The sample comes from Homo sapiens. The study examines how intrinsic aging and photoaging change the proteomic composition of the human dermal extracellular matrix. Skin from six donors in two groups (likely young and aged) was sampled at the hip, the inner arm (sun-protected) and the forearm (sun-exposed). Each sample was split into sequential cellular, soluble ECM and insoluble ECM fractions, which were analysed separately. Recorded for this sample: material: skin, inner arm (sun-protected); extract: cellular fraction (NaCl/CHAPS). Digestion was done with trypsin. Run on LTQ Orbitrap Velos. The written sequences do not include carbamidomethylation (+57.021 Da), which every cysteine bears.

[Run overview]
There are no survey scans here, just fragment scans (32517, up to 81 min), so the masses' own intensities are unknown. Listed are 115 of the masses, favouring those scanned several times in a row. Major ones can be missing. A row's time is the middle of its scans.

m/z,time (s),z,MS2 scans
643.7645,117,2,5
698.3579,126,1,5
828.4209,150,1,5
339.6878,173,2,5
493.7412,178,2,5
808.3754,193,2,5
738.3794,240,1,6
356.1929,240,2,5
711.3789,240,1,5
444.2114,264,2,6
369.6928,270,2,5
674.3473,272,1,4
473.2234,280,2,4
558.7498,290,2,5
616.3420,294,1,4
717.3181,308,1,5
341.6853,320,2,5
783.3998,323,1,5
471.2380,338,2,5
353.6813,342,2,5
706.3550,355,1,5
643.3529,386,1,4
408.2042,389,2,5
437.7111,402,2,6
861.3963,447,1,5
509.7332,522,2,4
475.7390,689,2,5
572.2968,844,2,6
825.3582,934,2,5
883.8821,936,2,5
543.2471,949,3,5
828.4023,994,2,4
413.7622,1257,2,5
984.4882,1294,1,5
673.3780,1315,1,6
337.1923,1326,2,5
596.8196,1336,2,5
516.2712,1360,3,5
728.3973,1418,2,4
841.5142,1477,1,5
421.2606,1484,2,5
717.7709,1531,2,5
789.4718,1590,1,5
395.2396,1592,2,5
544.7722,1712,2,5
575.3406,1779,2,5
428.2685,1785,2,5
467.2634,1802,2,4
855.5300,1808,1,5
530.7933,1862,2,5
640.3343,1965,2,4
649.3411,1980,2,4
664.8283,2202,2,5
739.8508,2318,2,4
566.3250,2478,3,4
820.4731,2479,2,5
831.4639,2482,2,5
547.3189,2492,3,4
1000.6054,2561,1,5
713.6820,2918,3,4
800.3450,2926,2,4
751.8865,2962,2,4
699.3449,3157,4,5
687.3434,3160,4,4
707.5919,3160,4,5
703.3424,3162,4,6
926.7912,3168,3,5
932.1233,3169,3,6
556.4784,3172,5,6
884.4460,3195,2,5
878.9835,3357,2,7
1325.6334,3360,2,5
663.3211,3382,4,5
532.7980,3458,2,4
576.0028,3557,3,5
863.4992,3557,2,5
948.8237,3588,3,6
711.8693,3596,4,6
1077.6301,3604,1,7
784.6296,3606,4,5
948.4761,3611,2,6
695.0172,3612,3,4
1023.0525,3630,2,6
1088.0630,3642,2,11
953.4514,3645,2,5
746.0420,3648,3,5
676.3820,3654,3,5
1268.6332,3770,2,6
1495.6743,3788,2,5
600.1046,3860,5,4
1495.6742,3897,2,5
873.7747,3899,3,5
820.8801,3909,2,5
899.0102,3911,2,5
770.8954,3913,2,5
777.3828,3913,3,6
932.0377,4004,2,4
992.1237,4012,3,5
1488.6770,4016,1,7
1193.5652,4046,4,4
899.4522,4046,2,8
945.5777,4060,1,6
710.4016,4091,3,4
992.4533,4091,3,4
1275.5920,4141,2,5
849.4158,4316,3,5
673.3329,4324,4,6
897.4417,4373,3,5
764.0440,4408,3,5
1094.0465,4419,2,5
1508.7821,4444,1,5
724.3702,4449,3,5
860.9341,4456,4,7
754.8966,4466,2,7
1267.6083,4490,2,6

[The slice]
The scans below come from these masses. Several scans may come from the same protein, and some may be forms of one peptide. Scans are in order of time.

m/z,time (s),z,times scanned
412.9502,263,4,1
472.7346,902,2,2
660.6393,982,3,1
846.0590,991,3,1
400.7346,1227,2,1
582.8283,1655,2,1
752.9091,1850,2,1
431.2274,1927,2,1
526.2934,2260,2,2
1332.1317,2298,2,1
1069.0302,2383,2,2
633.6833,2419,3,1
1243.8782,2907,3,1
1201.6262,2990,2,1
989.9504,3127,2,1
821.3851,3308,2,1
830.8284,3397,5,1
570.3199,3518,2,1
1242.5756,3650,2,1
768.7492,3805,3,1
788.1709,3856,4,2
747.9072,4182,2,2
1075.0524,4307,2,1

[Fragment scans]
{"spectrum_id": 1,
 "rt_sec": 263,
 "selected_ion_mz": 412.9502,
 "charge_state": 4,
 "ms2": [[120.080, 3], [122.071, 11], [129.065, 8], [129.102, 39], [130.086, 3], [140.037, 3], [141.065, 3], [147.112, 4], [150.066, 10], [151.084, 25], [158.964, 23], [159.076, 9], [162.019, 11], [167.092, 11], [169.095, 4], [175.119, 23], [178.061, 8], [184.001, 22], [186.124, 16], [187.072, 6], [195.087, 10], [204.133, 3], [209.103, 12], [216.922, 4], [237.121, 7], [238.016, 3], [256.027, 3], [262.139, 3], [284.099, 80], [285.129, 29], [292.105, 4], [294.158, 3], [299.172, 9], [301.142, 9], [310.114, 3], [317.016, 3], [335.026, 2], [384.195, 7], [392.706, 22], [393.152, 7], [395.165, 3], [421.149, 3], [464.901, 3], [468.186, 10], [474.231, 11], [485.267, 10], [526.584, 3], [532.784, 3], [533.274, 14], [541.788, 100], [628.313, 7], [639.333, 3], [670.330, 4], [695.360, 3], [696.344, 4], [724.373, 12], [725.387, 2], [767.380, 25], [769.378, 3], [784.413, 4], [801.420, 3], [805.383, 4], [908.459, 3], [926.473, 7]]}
First choice: not identified

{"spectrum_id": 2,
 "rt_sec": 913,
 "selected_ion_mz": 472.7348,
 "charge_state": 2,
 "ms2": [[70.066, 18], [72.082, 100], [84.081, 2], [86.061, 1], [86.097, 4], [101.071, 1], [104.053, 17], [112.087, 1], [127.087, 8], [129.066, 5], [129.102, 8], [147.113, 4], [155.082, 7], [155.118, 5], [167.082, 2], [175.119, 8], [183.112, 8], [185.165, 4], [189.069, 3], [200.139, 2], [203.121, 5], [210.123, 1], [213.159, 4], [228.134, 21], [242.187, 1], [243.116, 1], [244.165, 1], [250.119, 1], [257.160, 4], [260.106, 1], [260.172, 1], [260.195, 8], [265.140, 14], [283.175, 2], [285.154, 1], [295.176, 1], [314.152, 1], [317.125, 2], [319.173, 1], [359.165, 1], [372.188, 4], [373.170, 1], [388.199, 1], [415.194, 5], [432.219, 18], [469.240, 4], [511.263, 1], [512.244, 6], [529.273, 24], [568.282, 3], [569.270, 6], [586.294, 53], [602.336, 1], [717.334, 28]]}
First choice: AGVMGPP[Oxidation]GSR
Confidence: 0.75
Source protein: Collagen alpha-2(I) chain (COL1A2, P08123), if the peptide is right
Fragment assignments: 175.12 [y1], 319.17 [y3], 432.22 [y4], 529.27 [y5], 265.14 [y5++], 586.29 [y6], 717.33 [y7], 129.07 [b2], 228.13 [b3], 415.19 [y4-NH3], 511.26 [y5-H2O], 512.24 [y5-NH3], 568.28 [y6-H2O], 569.27 [y6-NH3], 210.12 [b3-H2O], 101.07 [a2], 200.14 [a3], 127.09 [int. GP-CO], 155.08 [int. GP], 189.07 [int. MG], 70.07 [immonium P], 72.08 [immonium V], 104.05 [immonium M], 112.09 [immonium R-NH3]

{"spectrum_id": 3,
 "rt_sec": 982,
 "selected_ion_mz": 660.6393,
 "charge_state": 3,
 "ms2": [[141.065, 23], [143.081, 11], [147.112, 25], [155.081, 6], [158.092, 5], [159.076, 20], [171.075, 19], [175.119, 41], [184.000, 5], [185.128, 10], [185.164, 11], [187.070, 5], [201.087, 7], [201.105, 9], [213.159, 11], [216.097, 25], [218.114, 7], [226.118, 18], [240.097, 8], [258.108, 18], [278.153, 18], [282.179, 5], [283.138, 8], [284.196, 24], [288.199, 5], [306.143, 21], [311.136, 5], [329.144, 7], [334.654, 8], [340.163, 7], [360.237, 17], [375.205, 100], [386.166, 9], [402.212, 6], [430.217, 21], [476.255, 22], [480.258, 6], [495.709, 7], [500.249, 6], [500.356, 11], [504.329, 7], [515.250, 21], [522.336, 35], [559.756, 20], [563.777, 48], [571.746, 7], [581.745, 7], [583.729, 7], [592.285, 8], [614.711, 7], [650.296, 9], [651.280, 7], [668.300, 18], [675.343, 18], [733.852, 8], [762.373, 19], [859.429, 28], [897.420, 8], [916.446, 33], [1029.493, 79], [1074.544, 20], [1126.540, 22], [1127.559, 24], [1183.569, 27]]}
First choice: GEP[Oxidation]GSAGPQGPP[Oxidation]GPSGEEGKR
Confidence: 0.70
Source protein: Collagen alpha-2(I) chain (COL1A2, P08123), if the peptide is right
Fragment assignments: 175.12 [y1], 360.24 [y3], 675.34 [y6], 762.37 [y7], 859.43 [y8], 430.22 [y8++], 916.45 [y9], 1029.49 [y10], 515.25 [y10++], 1126.54 [y11], 563.78 [y11++], 1183.57 [y12], 592.29 [y12++], 897.42 [y19++], 187.07 [b2], 158.09 [y1-NH3], 651.28 [b8-H2O], 159.08 [a2], 216.10 [int. GSA], 226.12 [int. AGP], 240.10 [int. P[Oxidation]GS-H2O], 258.11 [int. P[Oxidation]GS], 283.14 [int. GPQ], 329.14 [int. P[Oxidation]GSA], 340.16 [int. GPQG], 386.17 [int. P[Oxidation]GSAG]

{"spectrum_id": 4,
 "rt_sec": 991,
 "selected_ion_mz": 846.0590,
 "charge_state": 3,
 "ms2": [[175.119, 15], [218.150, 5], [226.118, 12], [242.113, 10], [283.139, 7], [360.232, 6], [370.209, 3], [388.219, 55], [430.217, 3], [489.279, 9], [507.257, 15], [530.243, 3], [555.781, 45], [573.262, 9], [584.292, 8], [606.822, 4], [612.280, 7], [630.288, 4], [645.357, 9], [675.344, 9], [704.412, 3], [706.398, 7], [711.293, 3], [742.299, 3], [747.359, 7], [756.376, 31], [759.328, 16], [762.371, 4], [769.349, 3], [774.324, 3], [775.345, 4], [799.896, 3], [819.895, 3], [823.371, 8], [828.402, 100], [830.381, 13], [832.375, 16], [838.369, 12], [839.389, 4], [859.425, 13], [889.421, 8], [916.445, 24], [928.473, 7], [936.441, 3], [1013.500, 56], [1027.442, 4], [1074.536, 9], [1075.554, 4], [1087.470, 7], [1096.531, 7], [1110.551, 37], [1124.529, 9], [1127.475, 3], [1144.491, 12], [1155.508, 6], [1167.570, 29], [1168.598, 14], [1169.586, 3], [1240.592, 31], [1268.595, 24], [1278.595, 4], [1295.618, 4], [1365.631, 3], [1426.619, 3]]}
First choice: GESGNKGEP[Oxidation]GSAGPQGPPGPSGEEGKR
Confidence: 0.70
Source protein: Collagen alpha-2(I) chain (COL1A2, P08123), if the peptide is right
Fragment assignments: 175.12 [y1], 360.23 [y3], 489.28 [y4], 675.34 [y6], 762.37 [y7], 859.43 [y8], 430.22 [y8++], 916.45 [y9], 1013.50 [y10], 507.26 [y10++], 1110.55 [y11], 555.78 [y11++], 1167.57 [y12], 584.29 [y12++], 1295.62 [y13], 889.42 [y19++], 573.26 [b6], 630.29 [b7], 759.33 [b8], 1087.47 [b12], 1144.49 [b13], 1426.62 [b16], 839.39 [b19++], 1278.60 [y13-NH3], 612.28 [b7-H2O], 742.30 [b8-NH3], 1127.48 [b13-NH3], 830.38 [b19-H2O++], 1268.60 [parent++], 226.12 [int. PQ], 242.11 [int. GPS], 283.14 [int. GPQ]

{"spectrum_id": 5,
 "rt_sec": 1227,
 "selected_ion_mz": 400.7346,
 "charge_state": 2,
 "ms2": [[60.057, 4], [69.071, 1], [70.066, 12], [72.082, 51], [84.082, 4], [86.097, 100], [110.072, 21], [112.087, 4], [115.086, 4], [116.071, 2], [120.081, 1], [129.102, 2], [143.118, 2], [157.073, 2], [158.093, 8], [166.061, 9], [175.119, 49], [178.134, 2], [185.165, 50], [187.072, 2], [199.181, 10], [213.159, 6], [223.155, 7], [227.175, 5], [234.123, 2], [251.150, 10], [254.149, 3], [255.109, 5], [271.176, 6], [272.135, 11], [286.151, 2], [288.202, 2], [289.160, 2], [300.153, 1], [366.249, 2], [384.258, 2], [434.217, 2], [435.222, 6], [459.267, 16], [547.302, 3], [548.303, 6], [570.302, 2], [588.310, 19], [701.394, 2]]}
First choice: VIEGINR
Confidence: 0.98
Source protein: Suprabasin (SBSN, Q6UWP8)
Fragment assignments: 175.12 [y1], 289.16 [y2], 459.27 [y4], 588.31 [y5], 701.39 [y6], 213.16 [b2], 158.09 [y1-NH3], 272.14 [y2-NH3], 570.30 [y5-H2O], 185.17 [a2], 187.07 [int. EG], 300.15 [int. IEG], 72.08 [immonium V], 86.10 [immonium L/I], 112.09 [immonium R-NH3]

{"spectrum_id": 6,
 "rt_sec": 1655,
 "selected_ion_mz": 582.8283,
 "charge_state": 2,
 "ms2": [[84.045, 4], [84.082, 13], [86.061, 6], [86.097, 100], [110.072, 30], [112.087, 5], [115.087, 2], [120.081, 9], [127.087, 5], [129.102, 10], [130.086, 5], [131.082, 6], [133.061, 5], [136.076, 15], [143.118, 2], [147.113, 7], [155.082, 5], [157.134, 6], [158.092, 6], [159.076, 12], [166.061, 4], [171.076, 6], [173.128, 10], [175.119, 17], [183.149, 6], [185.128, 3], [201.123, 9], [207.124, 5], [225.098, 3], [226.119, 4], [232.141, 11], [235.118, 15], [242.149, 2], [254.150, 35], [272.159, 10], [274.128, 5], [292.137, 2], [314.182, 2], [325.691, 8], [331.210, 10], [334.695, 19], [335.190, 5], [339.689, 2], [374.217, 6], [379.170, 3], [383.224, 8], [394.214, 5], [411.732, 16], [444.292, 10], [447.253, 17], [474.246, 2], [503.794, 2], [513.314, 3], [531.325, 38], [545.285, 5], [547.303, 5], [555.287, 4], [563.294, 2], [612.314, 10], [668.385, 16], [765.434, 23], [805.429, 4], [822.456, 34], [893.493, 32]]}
First choice: ASLAGPHSIVGR
Confidence: 0.99
Source protein: Extracellular superoxide dismutase [Cu-Zn] (SOD3, P08294)
Fragment assignments: 175.12 [y1], 232.14 [y2], 331.21 [y3], 444.29 [y4], 531.33 [y5], 668.39 [y6], 334.70 [y6++], 765.43 [y7], 383.22 [y7++], 822.46 [y8], 411.73 [y8++], 893.49 [y9], 447.25 [y9++], 503.79 [y10++], 547.30 [y11++], 159.08 [b2], 272.16 [b3], 158.09 [y1-NH3], 314.18 [y3-NH3], 513.31 [y5-H2O], 325.69 [y6-H2O++], 374.22 [y7-H2O++], 805.43 [y8-NH3], 254.15 [b3-H2O], 131.08 [a2], 127.09 [int. GP-CO], 155.08 [int. GP], 157.13 [int. LA-CO], 173.13 [int. SL-CO], 185.13 [int. LA], 201.12 [int. SL], 207.12 [int. PH-CO], 225.10 [int. HS], 226.12 [int. AGP], 235.12 [int. PH], 242.15 [int. LAG], 292.14 [int. GPH], 379.17 [int. GPHS], 86.10 [immonium L/I], 110.07 [immonium H], 112.09 [immonium R-NH3]

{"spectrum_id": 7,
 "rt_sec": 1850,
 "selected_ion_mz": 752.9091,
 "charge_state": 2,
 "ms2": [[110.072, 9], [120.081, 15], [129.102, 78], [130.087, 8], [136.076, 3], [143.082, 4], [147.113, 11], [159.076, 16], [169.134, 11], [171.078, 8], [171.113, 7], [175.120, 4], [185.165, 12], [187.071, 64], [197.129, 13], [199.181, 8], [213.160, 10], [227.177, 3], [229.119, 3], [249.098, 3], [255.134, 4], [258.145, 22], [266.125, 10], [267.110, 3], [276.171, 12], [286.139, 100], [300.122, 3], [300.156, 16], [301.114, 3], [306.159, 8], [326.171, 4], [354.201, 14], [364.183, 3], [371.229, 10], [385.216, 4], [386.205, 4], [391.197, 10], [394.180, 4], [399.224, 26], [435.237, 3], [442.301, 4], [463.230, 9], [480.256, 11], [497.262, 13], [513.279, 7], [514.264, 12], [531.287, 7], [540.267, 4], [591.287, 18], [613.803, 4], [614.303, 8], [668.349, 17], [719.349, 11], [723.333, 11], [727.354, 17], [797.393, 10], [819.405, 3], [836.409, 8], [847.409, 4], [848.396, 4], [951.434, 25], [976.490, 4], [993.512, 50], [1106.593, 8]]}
First choice: GEVLLPVEHQQQK
Confidence: 0.99
Source protein: Involucrin (IVL, P07476)
Fragment assignments: 147.11 [y1], 531.29 [y4], 668.35 [y5], 797.39 [y6], 993.51 [y8], 497.26 [y8++], 1106.59 [y9], 187.07 [b2], 286.14 [b3], 399.22 [b4], 129.10 [y1-H2O], 130.09 [y1-NH3], 386.21 [y3-NH3], 513.28 [y4-H2O], 514.26 [y4-NH3], 976.49 [y8-NH3], 159.08 [a2], 258.15 [a3], 371.23 [a4], 169.13 [int. PV-CO], 185.17 [int. VL-CO], 197.13 [int. PV], 199.18 [int. LL-CO], 213.16 [int. VL], 227.18 [int. LL], 229.12 [int. EV], 249.10 [int. EH-H2O], 266.13 [int. HQ], 267.11 [int. EH], 326.17 [int. PVE], 463.23 [int. PVEH], 591.29 [int. PVEHQ], 719.35 [int. PVEHQQ], 110.07 [immonium H]

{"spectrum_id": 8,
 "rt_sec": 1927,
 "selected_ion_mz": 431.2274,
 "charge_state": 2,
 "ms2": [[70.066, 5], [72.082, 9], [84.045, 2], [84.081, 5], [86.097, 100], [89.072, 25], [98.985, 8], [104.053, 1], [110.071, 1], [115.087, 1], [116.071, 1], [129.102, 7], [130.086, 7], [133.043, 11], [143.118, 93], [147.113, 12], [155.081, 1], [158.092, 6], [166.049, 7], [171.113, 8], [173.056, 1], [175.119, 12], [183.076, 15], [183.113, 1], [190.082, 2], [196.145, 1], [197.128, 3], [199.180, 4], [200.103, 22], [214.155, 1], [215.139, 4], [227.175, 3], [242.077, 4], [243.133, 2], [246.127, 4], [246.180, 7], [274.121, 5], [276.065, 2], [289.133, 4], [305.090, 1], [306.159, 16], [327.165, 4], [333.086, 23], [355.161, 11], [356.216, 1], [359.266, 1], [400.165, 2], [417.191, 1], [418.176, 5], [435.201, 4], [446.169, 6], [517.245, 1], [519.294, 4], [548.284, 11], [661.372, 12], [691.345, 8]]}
First choice: GLGDCLVK
Confidence: 0.98
Source protein: ADP/ATP translocase 2 (SLC25A5, P05141) (or a close relative)
Fragment assignments: 147.11 [y1], 246.18 [y2], 359.27 [y3], 519.29 [y4], 691.35 [y6], 171.11 [b2], 129.10 [y1-H2O], 130.09 [y1-NH3], 143.12 [a2], 173.06 [int. GD], 246.13 [int. CL-CO], 274.12 [int. CL], 276.07 [int. DC], 333.09 [int. GDC], 446.17 [int. LGDC], 72.08 [immonium V], 84.08 [immonium K-NH3], 86.10 [immonium L/I], 133.04 [immonium C(cam)]

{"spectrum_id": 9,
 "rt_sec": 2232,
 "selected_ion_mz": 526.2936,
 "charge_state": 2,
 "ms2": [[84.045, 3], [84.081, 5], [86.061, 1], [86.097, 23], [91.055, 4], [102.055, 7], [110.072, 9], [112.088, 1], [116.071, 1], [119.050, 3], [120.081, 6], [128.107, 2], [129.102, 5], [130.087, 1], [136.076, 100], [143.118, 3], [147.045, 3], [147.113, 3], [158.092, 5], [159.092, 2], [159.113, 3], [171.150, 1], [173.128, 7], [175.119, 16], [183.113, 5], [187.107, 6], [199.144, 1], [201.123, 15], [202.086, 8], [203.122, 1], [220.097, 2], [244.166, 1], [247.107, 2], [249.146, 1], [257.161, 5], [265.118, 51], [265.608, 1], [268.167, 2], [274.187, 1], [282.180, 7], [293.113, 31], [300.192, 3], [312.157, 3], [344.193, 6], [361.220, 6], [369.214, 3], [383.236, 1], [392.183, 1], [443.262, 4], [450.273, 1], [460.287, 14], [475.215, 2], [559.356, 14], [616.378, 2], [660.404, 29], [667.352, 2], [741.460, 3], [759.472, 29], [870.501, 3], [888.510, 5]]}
First choice: YEVTVVSVR
Confidence: 0.99
Source protein: Tenascin-X (TNXB, P22105)
Fragment assignments: 175.12 [y1], 274.19 [y2], 361.22 [y3], 460.29 [y4], 559.36 [y5], 660.40 [y6], 759.47 [y7], 888.51 [y8], 293.11 [b2], 392.18 [b3], 158.09 [y1-NH3], 257.16 [y2-NH3], 344.19 [y3-NH3], 443.26 [y4-NH3], 741.46 [y7-H2O], 870.50 [y8-H2O], 475.22 [b4-H2O], 265.12 [a2], 159.11 [int. VS-CO], 171.15 [int. VV-CO], 173.13 [int. VT-CO], 183.11 [int. VT-H2O], 187.11 [int. VS], 199.14 [int. VV], 201.12 [int. VT], 282.18 [int. VTV-H2O], 300.19 [int. VTV], 84.05 [immonium E-H2O], 102.06 [immonium E], 112.09 [immonium R-NH3], 136.08 [immonium Y]

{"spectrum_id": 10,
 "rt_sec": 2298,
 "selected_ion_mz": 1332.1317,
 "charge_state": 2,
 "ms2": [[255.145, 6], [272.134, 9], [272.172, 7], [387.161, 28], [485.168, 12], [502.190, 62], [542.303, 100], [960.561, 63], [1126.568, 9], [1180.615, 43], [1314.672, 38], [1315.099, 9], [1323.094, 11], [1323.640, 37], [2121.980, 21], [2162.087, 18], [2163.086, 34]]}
First choice: RDDDGALHAACQVQPSATLDAAQPR
Confidence: 0.90
Source protein: Extracellular superoxide dismutase [Cu-Zn] (SOD3, P08294)
Fragment assignments: 272.17 [y2], 542.30 [y5], 1126.57 [y11], 2162.09 [y21], 272.13 [b2], 387.16 [b3], 502.19 [b4], 2121.98 [b20], 255.15 [y2-NH3], 485.17 [b4-NH3], 2163.09 [y21 M+1]

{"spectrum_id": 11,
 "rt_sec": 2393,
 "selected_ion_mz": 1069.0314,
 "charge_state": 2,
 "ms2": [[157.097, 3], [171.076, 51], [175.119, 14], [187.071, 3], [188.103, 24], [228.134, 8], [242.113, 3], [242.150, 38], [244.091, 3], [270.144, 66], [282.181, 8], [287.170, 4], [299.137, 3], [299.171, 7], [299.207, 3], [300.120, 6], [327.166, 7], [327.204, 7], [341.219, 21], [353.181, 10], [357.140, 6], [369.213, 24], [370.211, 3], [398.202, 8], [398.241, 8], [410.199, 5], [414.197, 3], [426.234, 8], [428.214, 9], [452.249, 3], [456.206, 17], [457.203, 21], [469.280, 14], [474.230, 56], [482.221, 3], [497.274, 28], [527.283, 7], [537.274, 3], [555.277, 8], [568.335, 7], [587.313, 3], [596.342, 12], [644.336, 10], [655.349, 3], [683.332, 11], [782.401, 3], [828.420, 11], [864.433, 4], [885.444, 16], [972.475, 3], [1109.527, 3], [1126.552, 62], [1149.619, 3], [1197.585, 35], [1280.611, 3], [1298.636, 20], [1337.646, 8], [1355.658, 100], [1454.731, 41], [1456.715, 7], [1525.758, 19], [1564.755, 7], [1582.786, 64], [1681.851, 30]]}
First choice: GEP[Oxidation]GVVGAVGTAGPSGPSGLP[Oxidation]GER
Confidence: 0.75
Source protein: Collagen alpha-2(I) chain (COL1A2, P08123), if the peptide is right
Fragment assignments: 175.12 [y1], 474.23 [y4], 587.31 [y5], 644.34 [y6], 828.42 [y8], 885.44 [y9], 972.48 [y10], 1126.55 [y12], 1197.59 [y13], 1298.64 [y14], 1355.66 [y15], 1454.73 [y16], 1525.76 [y17], 1582.79 [y18], 1681.85 [y19], 187.07 [b2], 300.12 [b3], 357.14 [b4], 456.21 [b5], 555.28 [b6], 683.33 [b8], 782.40 [b9], 457.20 [y4-NH3], 1109.53 [y12-NH3], 1280.61 [y14-H2O], 1337.65 [y15-H2O], 1564.76 [y18-H2O], 537.27 [b6-H2O], 428.21 [a5], 527.28 [a6], 157.10 [int. GV], 171.08 [int. P[Oxidation]G], 228.13 [int. VGA], 242.11 [int. GPS], 270.14 [int. P[Oxidation]GV], 299.14 [int. GPSG], 327.17 [int. TAGP], 327.20 [int. VVGA], 369.21 [int. P[Oxidation]GVV], 426.23 [int. P[Oxidation]GVVG], 497.27 [int. P[Oxidation]GVVGA]

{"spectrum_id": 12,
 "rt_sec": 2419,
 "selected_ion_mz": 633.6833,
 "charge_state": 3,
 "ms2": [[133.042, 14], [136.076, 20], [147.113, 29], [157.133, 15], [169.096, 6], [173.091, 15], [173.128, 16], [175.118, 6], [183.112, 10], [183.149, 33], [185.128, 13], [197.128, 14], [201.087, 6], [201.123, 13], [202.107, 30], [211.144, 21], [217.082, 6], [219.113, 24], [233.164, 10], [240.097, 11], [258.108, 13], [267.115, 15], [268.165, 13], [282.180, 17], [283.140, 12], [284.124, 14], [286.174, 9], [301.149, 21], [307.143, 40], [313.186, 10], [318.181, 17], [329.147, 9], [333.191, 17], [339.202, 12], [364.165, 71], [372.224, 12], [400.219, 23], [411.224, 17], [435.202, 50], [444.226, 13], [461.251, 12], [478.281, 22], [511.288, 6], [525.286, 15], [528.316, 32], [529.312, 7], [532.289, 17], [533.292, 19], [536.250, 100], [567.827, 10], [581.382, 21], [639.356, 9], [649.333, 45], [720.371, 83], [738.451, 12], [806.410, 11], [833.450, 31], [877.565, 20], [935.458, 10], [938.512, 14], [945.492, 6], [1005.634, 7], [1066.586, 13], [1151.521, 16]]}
First choice: KGDVKPLAEQIAITAGCK
Confidence: 0.99
Source protein: Liver carboxylesterase 1 (CES1, P23141)
Fragment assignments: 147.11 [y1], 307.14 [y2], 364.17 [y3], 435.20 [y4], 536.25 [y5], 649.33 [y6], 720.37 [y7], 833.45 [y8], 301.15 [b3], 400.22 [b4], 528.32 [b5], 313.19 [b6++], 738.45 [b7], 1066.59 [b10], 169.10 [b2-NH3], 283.14 [b3-H2O], 284.12 [b3-NH3], 511.29 [b5-NH3], 461.25 [b9-NH3++], 525.29 [b10-NH3++], 372.22 [a4], 157.13 [int. LA-CO], 173.09 [int. TA], 183.15 [int. PL-CO], 185.13 [int. LA], 201.09 [int. AE], 211.14 [int. PL], 240.10 [int. EQ-H2O], 258.11 [int. EQ], 268.17 [int. AIT-H2O], 282.18 [int. PLA], 286.17 [int. AIT], 329.15 [int. AEQ], 411.22 [int. PLAE], 133.04 [immonium C(cam)]

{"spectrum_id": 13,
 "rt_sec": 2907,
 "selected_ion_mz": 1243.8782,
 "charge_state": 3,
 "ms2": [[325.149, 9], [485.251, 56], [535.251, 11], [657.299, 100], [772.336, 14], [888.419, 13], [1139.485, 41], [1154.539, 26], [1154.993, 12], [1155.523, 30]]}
First choice: GP[Oxidation]QGHQGPAGPPGP[Oxidation]PGPP[Oxidation]GPP[Oxidation]GVSGGGYDFGYDGDFYR
Confidence: 0.10
Also possible: GP[Oxidation]QGHQGPAGPPGPP[Oxidation]GP[Oxidation]P[Oxidation]GPPGVSGGGYDFGYDGDFYR, 0.10; GPQGHQGPAGPP[Oxidation]GP[Oxidation]PGP[Oxidation]P[Oxidation]GPPGVSGGGYDFGYDGDFYR, 0.10
Localization is not certain.
Source protein: Collagen alpha-2(I) chain (COL1A2, P08123), if the peptide is right
Fragment assignments for the leading candidate: 485.25 [y3], 657.30 [y5], 772.34 [y6], 1139.49 [y9], 1154.99 [y22++], 1154.54 [b13], 535.25 [int. P[Oxidation]PGPP[Oxidation]G]

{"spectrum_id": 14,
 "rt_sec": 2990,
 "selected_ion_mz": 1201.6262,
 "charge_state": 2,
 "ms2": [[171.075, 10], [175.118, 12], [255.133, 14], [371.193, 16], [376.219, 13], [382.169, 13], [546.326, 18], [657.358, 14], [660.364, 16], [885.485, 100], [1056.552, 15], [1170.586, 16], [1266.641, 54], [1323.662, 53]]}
First choice: GEVGLP[Oxidation]GLSGPVGPP[Oxidation]GNPGANGLTGAK
Confidence: 0.35
Source protein: Collagen alpha-2(I) chain (COL1A2, P08123), if the peptide is right
Fragment assignments: 376.22 [y4], 546.33 [y6], 660.36 [y7], 885.49 [y10], 1056.55 [y12], 1266.64 [y14], 1323.66 [y15], 171.08 [int. P[Oxidation]G], 371.19 [int. P[Oxidation]GLS], 382.17 [int. PP[Oxidation]GN]

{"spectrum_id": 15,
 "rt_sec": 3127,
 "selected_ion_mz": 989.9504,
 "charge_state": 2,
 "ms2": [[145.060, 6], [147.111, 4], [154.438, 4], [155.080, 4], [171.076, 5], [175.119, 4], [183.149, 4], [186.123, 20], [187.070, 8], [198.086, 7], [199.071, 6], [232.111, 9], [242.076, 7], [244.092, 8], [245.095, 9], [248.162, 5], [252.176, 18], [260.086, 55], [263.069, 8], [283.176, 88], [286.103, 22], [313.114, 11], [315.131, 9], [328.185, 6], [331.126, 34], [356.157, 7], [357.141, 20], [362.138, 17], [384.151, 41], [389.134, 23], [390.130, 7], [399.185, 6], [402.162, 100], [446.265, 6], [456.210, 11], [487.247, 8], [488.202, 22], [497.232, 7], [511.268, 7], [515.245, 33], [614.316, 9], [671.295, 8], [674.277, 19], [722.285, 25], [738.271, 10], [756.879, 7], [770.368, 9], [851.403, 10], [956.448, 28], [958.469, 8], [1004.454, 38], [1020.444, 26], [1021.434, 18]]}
First choice: SGDAAIVDM[Oxidation]VPGKPMCVES
Confidence: 0.75
Also possible: SGDAAIVDMVP[Oxidation]GKPMCVES, 0.10
Localization is not certain.
Source protein: Elongation factor 1-alpha 1 (EEF1A1, P68104) (or a close relative)
Fragment assignments for the leading candidate: 722.29 [y6], 1004.45 [y9], 145.06 [b2], 260.09 [b3], 331.13 [b4], 402.16 [b5], 515.25 [b6], 614.32 [b7], 851.40 [y16-H2O++], 242.08 [b3-H2O], 313.11 [b4-H2O], 384.15 [b5-H2O], 497.23 [b6-H2O], 155.08 [int. PG], 186.12 [int. GK], 187.07 [int. DA], 244.09 [int. GDA], 263.07 [int. DM[Oxidation]], 283.18 [int. PGK], 315.13 [int. GDAA], 328.19 [int. IVD], 362.14 [int. VDM[Oxidation]], 389.13 [int. PMC], 488.20 [int. PMCV], 511.27 [int. PGKPM], 671.30 [int. PGKPMC]

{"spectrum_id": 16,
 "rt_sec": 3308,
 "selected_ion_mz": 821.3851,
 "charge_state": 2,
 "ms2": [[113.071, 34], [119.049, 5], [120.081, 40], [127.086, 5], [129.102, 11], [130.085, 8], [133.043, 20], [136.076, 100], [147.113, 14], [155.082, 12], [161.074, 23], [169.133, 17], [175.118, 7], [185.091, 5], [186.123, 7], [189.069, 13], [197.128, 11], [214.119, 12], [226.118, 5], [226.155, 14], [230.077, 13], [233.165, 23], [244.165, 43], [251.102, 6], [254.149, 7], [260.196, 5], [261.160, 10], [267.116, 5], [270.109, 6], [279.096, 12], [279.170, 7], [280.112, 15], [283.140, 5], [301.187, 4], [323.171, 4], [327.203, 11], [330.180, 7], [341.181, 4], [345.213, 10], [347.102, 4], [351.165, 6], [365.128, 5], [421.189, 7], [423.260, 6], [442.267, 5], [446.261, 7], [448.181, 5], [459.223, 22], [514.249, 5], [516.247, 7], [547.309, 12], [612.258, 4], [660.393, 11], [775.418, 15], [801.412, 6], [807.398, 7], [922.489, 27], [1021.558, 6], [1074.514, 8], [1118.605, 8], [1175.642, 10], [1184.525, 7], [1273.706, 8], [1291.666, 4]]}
First choice: FLCFGSEGGTYYIK
Confidence: 0.99
Source protein: RNA-binding protein RO60 (RO60, P10155)
Fragment assignments: 147.11 [y1], 260.20 [y2], 423.26 [y3], 801.41 [y7], 1074.51 [y10], 261.16 [b2], 421.19 [b3], 129.10 [y1-H2O], 130.09 [y1-NH3], 233.17 [a2], 365.13 [int. CFG], 120.08 [immonium F], 133.04 [immonium C(cam)], 136.08 [immonium Y]

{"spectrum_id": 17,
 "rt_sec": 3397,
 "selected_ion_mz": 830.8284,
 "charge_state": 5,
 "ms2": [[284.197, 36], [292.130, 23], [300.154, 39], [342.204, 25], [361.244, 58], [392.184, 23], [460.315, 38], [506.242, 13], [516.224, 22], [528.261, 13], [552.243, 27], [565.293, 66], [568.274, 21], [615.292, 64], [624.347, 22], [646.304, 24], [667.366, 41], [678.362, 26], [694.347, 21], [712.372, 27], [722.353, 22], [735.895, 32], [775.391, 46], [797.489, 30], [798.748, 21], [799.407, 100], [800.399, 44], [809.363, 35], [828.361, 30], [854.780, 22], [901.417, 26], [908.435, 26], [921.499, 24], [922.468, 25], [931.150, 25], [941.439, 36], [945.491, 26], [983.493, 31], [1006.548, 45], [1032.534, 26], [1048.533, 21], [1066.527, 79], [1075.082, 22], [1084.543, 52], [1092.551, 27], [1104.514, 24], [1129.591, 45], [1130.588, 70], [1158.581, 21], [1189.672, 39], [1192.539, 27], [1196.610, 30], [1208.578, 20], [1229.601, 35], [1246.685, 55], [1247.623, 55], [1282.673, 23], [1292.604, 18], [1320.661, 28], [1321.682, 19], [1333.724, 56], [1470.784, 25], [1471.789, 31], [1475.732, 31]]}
First choice: ALVYQHSPSTYIDLAVDEHGLWAIHSGPGTHSHLVLTK
Confidence: 0.90
Source protein: Olfactomedin-like protein 1 (OLFML1, Q6UWY5)
Fragment assignments: 361.24 [y3], 460.32 [y4], 797.49 [y7], 1189.67 [y11], 1246.69 [y12], 1333.72 [y13], 667.37 [y13++], 1470.78 [y14], 735.90 [y14++], 1196.61 [y22++], 854.78 [y24+++], 284.20 [b3], 712.37 [b6], 799.41 [b7], 983.49 [b9], 1084.54 [b10], 1475.73 [b13], 1130.59 [y21-NH3++], 1066.53 [b10-H2O], 1229.60 [b11-H2O], 292.13 [int. YQ], 300.15 [int. DLA], 342.20 [int. IDL], 392.18 [int. YID], 516.22 [int. YQHS], 528.26 [int. VYQH], 1471.79 [y14 M+1]

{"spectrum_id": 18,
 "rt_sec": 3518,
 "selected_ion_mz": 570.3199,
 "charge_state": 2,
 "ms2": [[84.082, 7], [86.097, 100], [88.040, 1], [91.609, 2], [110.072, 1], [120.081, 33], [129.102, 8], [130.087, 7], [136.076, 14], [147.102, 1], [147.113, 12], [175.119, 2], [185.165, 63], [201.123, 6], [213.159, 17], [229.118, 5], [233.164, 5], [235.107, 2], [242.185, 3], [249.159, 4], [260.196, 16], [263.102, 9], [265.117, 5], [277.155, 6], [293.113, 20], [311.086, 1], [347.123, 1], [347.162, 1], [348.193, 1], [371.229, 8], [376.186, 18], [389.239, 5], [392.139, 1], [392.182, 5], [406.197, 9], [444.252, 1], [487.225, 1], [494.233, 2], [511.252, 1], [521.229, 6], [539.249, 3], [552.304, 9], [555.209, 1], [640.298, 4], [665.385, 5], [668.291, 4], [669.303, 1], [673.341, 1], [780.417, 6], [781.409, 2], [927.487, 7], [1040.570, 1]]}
First choice: VLFDIYEIK
Confidence: 0.99
Source protein: Annexin A11 (ANXA11, P50995)
Fragment assignments: 147.11 [y1], 260.20 [y2], 389.24 [y3], 552.30 [y4], 665.39 [y5], 780.42 [y6], 927.49 [y7], 1040.57 [y8], 213.16 [b2], 129.10 [y1-H2O], 130.09 [y1-NH3], 242.19 [y2-H2O], 371.23 [y3-H2O], 185.17 [a2], 201.12 [int. DI-CO], 229.12 [int. DI], 235.11 [int. FD-CO], 249.16 [int. IY-CO], 263.10 [int. FD], 265.12 [int. YE-CO], 277.16 [int. IY], 293.11 [int. YE], 376.19 [int. LFD], 392.18 [int. DIY], 406.20 [int. IYE], 539.25 [int. FDIY], 84.08 [immonium K-NH3], 86.10 [immonium L/I], 88.04 [immonium D], 120.08 [immonium F], 136.08 [immonium Y]

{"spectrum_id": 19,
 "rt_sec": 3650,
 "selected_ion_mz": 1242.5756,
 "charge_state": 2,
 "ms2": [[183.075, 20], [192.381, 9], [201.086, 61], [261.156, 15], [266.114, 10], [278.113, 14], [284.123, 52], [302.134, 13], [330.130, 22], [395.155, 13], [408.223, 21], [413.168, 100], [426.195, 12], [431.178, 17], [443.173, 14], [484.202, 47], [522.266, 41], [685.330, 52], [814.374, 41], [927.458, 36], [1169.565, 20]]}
First choice: [Acetyl]-SAETASGPTEDQVEILEYNFNK
Confidence: 0.90
Source protein: Homeodomain-only protein (HOPX, Q9BPY8)
Fragment assignments: 261.16 [y2], 408.22 [y3], 522.27 [y4], 685.33 [y5], 814.37 [y6], 927.46 [y7], 201.09 [b2], 330.13 [b3], 431.18 [b4], 183.08 [b2-H2O], 413.17 [b4-H2O], 484.20 [b5-H2O], 302.13 [a3], 278.11 [int. YN]

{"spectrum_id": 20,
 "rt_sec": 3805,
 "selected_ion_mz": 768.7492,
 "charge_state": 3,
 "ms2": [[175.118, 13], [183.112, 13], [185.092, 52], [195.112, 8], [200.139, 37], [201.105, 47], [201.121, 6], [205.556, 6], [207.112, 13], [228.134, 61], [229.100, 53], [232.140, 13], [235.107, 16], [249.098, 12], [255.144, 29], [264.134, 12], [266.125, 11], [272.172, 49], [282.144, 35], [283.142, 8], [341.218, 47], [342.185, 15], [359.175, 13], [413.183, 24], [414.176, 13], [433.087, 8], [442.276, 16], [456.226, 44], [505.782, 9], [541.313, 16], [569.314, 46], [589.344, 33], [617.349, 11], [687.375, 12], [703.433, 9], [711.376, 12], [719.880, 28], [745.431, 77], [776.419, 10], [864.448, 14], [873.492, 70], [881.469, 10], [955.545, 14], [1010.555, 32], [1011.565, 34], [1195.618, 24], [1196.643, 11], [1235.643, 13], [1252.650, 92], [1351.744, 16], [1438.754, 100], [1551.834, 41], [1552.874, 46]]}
First choice: SPPMINLISVGGQHQGVFGLPR
Confidence: 0.99
Source protein: Palmitoyl-protein thioesterase 1 (PPT1, P50897)
Fragment assignments: 175.12 [y1], 272.17 [y2], 442.28 [y4], 589.34 [y5], 745.43 [y7], 873.49 [y8], 1010.56 [y9], 505.78 [y9++], 1195.62 [y11], 1252.65 [y12], 1438.75 [y14], 719.88 [y14++], 1551.83 [y15], 776.42 [y15++], 185.09 [b2], 282.14 [b3], 413.18 [b4], 255.14 [y2-NH3], 881.47 [y17-NH3++], 264.13 [b3-H2O], 183.11 [int. IS-H2O], 195.11 [int. PP], 200.14 [int. IN-CO], 201.11 [int. PM-CO], 201.12 [int. IS], 228.13 [int. IN], 229.10 [int. PM], 266.13 [int. QH], 341.22 [int. INL], 342.19 [int. PMI], 359.18 [int. MIN], 456.23 [int. PMIN], 569.31 [int. PMINL], 1011.57 [y9 M+1]

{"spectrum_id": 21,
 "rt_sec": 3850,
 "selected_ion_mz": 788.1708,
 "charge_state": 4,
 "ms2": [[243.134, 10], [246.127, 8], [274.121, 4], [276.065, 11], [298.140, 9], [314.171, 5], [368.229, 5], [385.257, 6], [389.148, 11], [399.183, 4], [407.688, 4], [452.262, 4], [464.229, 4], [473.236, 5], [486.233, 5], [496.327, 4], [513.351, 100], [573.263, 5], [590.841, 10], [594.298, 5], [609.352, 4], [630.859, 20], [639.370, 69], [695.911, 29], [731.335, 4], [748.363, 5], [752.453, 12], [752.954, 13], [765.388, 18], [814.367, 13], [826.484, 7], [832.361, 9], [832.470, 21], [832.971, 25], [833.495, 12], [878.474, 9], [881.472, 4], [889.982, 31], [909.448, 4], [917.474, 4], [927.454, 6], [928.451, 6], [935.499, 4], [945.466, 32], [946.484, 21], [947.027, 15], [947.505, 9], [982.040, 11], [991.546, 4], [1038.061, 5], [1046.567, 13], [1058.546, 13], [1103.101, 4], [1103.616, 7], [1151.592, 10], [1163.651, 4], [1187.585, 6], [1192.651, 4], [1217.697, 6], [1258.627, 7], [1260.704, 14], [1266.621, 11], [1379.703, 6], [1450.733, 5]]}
First choice: KDGNASGTTLLEALDCILPPTRPTDKPLR
Confidence: 0.99
Source protein: Elongation factor 1-alpha 1 (EEF1A1, P68104) (or a close relative)
Fragment assignments: 385.26 [y3], 513.35 [y4], 826.48 [y7], 590.84 [y10++], 639.37 [y11++], 695.91 [y12++], 752.45 [y13++], 832.47 [y14++], 889.98 [y15++], 982.04 [y17++], 1046.57 [y18++], 1103.10 [y19++], 1260.70 [y22++], 486.23 [b5], 573.26 [b6], 731.34 [b8], 945.47 [b10], 473.24 [b10++], 1058.55 [b11], 1187.59 [b12], 594.30 [b12++], 1258.63 [b13], 368.23 [y3-NH3], 496.33 [y4-NH3], 1163.65 [y10-NH3], 630.86 [y11-NH3++], 881.47 [y15-NH3++], 1038.06 [y18-NH3++], 814.37 [b9-H2O], 407.69 [b9-H2O++], 927.45 [b10-H2O], 464.23 [b10-H2O++], 917.47 [a10], 243.13 [int. LE], 246.13 [int. CI-CO], 274.12 [int. CI], 276.07 [int. DC], 314.17 [int. LEA], 389.15 [int. LDC], 452.26 [int. PPTR], 752.95 [y13++ M+1], 832.97 [y14++ M+1], 928.45 [b10-H2O M+1]

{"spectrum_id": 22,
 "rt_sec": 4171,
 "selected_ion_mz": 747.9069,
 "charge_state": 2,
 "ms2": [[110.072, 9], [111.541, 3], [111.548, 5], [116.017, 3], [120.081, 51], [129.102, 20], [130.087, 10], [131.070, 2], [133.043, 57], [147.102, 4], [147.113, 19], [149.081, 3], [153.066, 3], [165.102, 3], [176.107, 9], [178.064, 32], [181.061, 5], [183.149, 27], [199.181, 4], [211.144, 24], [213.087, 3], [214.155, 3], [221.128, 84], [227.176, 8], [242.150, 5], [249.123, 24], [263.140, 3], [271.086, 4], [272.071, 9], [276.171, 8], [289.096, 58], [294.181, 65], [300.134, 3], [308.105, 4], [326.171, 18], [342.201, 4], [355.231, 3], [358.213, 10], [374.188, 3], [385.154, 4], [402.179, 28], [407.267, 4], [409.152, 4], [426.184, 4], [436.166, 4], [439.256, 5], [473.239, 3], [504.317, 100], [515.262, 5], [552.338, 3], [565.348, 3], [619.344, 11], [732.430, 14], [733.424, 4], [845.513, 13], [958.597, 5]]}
First choice: TFCQLILDPIFK
Confidence: 0.99
Source protein: Elongation factor 2 (EEF2, P13639)
Fragment assignments: 147.11 [y1], 294.18 [y2], 407.27 [y3], 504.32 [y4], 619.34 [y5], 732.43 [y6], 845.51 [y7], 958.60 [y8], 249.12 [b2], 409.15 [b3], 129.10 [y1-H2O], 130.09 [y1-NH3], 276.17 [y2-H2O], 221.13 [a2], 183.15 [int. PI-CO], 199.18 [int. LI-CO], 211.14 [int. PI], 213.09 [int. DP], 214.16 [int. QL-CO], 227.18 [int. LI], 242.15 [int. QL], 289.10 [int. CQ], 308.11 [int. FC], 326.17 [int. LDP], 342.20 [int. ILD], 355.23 [int. QLI], 358.21 [int. PIF], 402.18 [int. CQL], 436.17 [int. FCQ], 439.26 [int. ILDP], 473.24 [int. DPIF], 515.26 [int. CQLI], 120.08 [immonium F], 133.04 [immonium C(cam)]

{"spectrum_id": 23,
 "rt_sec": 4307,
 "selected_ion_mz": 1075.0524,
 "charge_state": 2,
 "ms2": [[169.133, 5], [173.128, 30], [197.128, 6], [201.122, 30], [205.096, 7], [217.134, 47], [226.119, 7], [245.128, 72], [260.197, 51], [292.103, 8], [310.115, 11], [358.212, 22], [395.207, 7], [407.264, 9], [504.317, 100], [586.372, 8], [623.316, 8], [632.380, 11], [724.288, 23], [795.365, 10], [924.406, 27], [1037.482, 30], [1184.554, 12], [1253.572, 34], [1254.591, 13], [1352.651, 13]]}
First choice: TVIGDHGDELFSVFGAPFLK
Confidence: 0.99
Source protein: Liver carboxylesterase 1 (CES1, P23141)
Fragment assignments: 260.20 [y2], 407.26 [y3], 504.32 [y4], 632.38 [y6], 201.12 [b2], 623.32 [b6], 795.37 [b8], 924.41 [b9], 1037.48 [b10], 1184.55 [b11], 1253.57 [b12-H2O], 1352.65 [b13-H2O], 173.13 [a2], 205.10 [int. FG], 217.13 [int. PF-CO], 226.12 [int. GAP], 245.13 [int. PF], 310.12 [int. GDH], 358.21 [int. PFL]

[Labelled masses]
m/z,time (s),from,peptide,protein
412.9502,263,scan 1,unknown,-
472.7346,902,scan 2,AGVMGPP[Oxidation]GSR (uncertain),"COL1A2, if the peptide is right"
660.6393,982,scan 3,GEP[Oxidation]GSAGPQGPP[Oxidation]GPSGEEGKR (uncertain),"COL1A2, if the peptide is right"
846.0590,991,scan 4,GESGNKGEP[Oxidation]GSAGPQGPPGPSGEEGKR (uncertain),"COL1A2, if the peptide is right"
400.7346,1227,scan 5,VIEGINR,SBSN
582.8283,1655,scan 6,ASLAGPHSIVGR,SOD3
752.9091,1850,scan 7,GEVLLPVEHQQQK,IVL
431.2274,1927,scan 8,GLGDCLVK,SLC25A5 (or a close relative)
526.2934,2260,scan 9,YEVTVVSVR,TNXB
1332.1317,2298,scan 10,RDDDGALHAACQVQPSATLDAAQPR,SOD3
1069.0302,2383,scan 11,GEP[Oxidation]GVVGAVGTAGPSGPSGLP[Oxidation]GER (uncertain),"COL1A2, if the peptide is right"
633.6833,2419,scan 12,KGDVKPLAEQIAITAGCK,CES1
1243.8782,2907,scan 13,GP[Oxidation]QGHQGPAGPPGP[Oxidation]PGPP[Oxidation]GPP[Oxidation]GVSGGGYDFGYDGDFYR (only a guess),"COL1A2, if the peptide is right"
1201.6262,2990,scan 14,GEVGLP[Oxidation]GLSGPVGPP[Oxidation]GNPGANGLTGAK (only a guess),"COL1A2, if the peptide is right"
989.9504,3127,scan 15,SGDAAIVDM[Oxidation]VPGKPMCVES (site uncertain),EEF1A1 (or a close relative)
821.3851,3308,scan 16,FLCFGSEGGTYYIK,RO60
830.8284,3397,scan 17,ALVYQHSPSTYIDLAVDEHGLWAIHSGPGTHSHLVLTK,OLFML1
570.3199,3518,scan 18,VLFDIYEIK,ANXA11
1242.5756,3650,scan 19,[Acetyl]-SAETASGPTEDQVEILEYNFNK,HOPX
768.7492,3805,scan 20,SPPMINLISVGGQHQGVFGLPR,PPT1
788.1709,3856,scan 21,KDGNASGTTLLEALDCILPPTRPTDKPLR,EEF1A1 (or a close relative)
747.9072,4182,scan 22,TFCQLILDPIFK,EEF2
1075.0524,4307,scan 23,TVIGDHGDELFSVFGAPFLK,CES1

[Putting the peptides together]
- Scans 6 and 10: 2 peptides of Extracellular superoxide dismutase [Cu-Zn] (SOD3, P08294). These scans cover residues 53-77 and 165-176 of its 240 residues.
- Scans 12 and 23: 2 peptides of Liver carboxylesterase 1 (CES1, P23141). These scans cover residues 258-275 and 463-482 of its 567 residues.
- Scans 15 and 21: 2 peptides of Elongation factor 1-alpha 1 (EEF1A1, P68104). These scans cover residues 219-247 and 396-414 of its 462 residues. Each could also come from a close relative.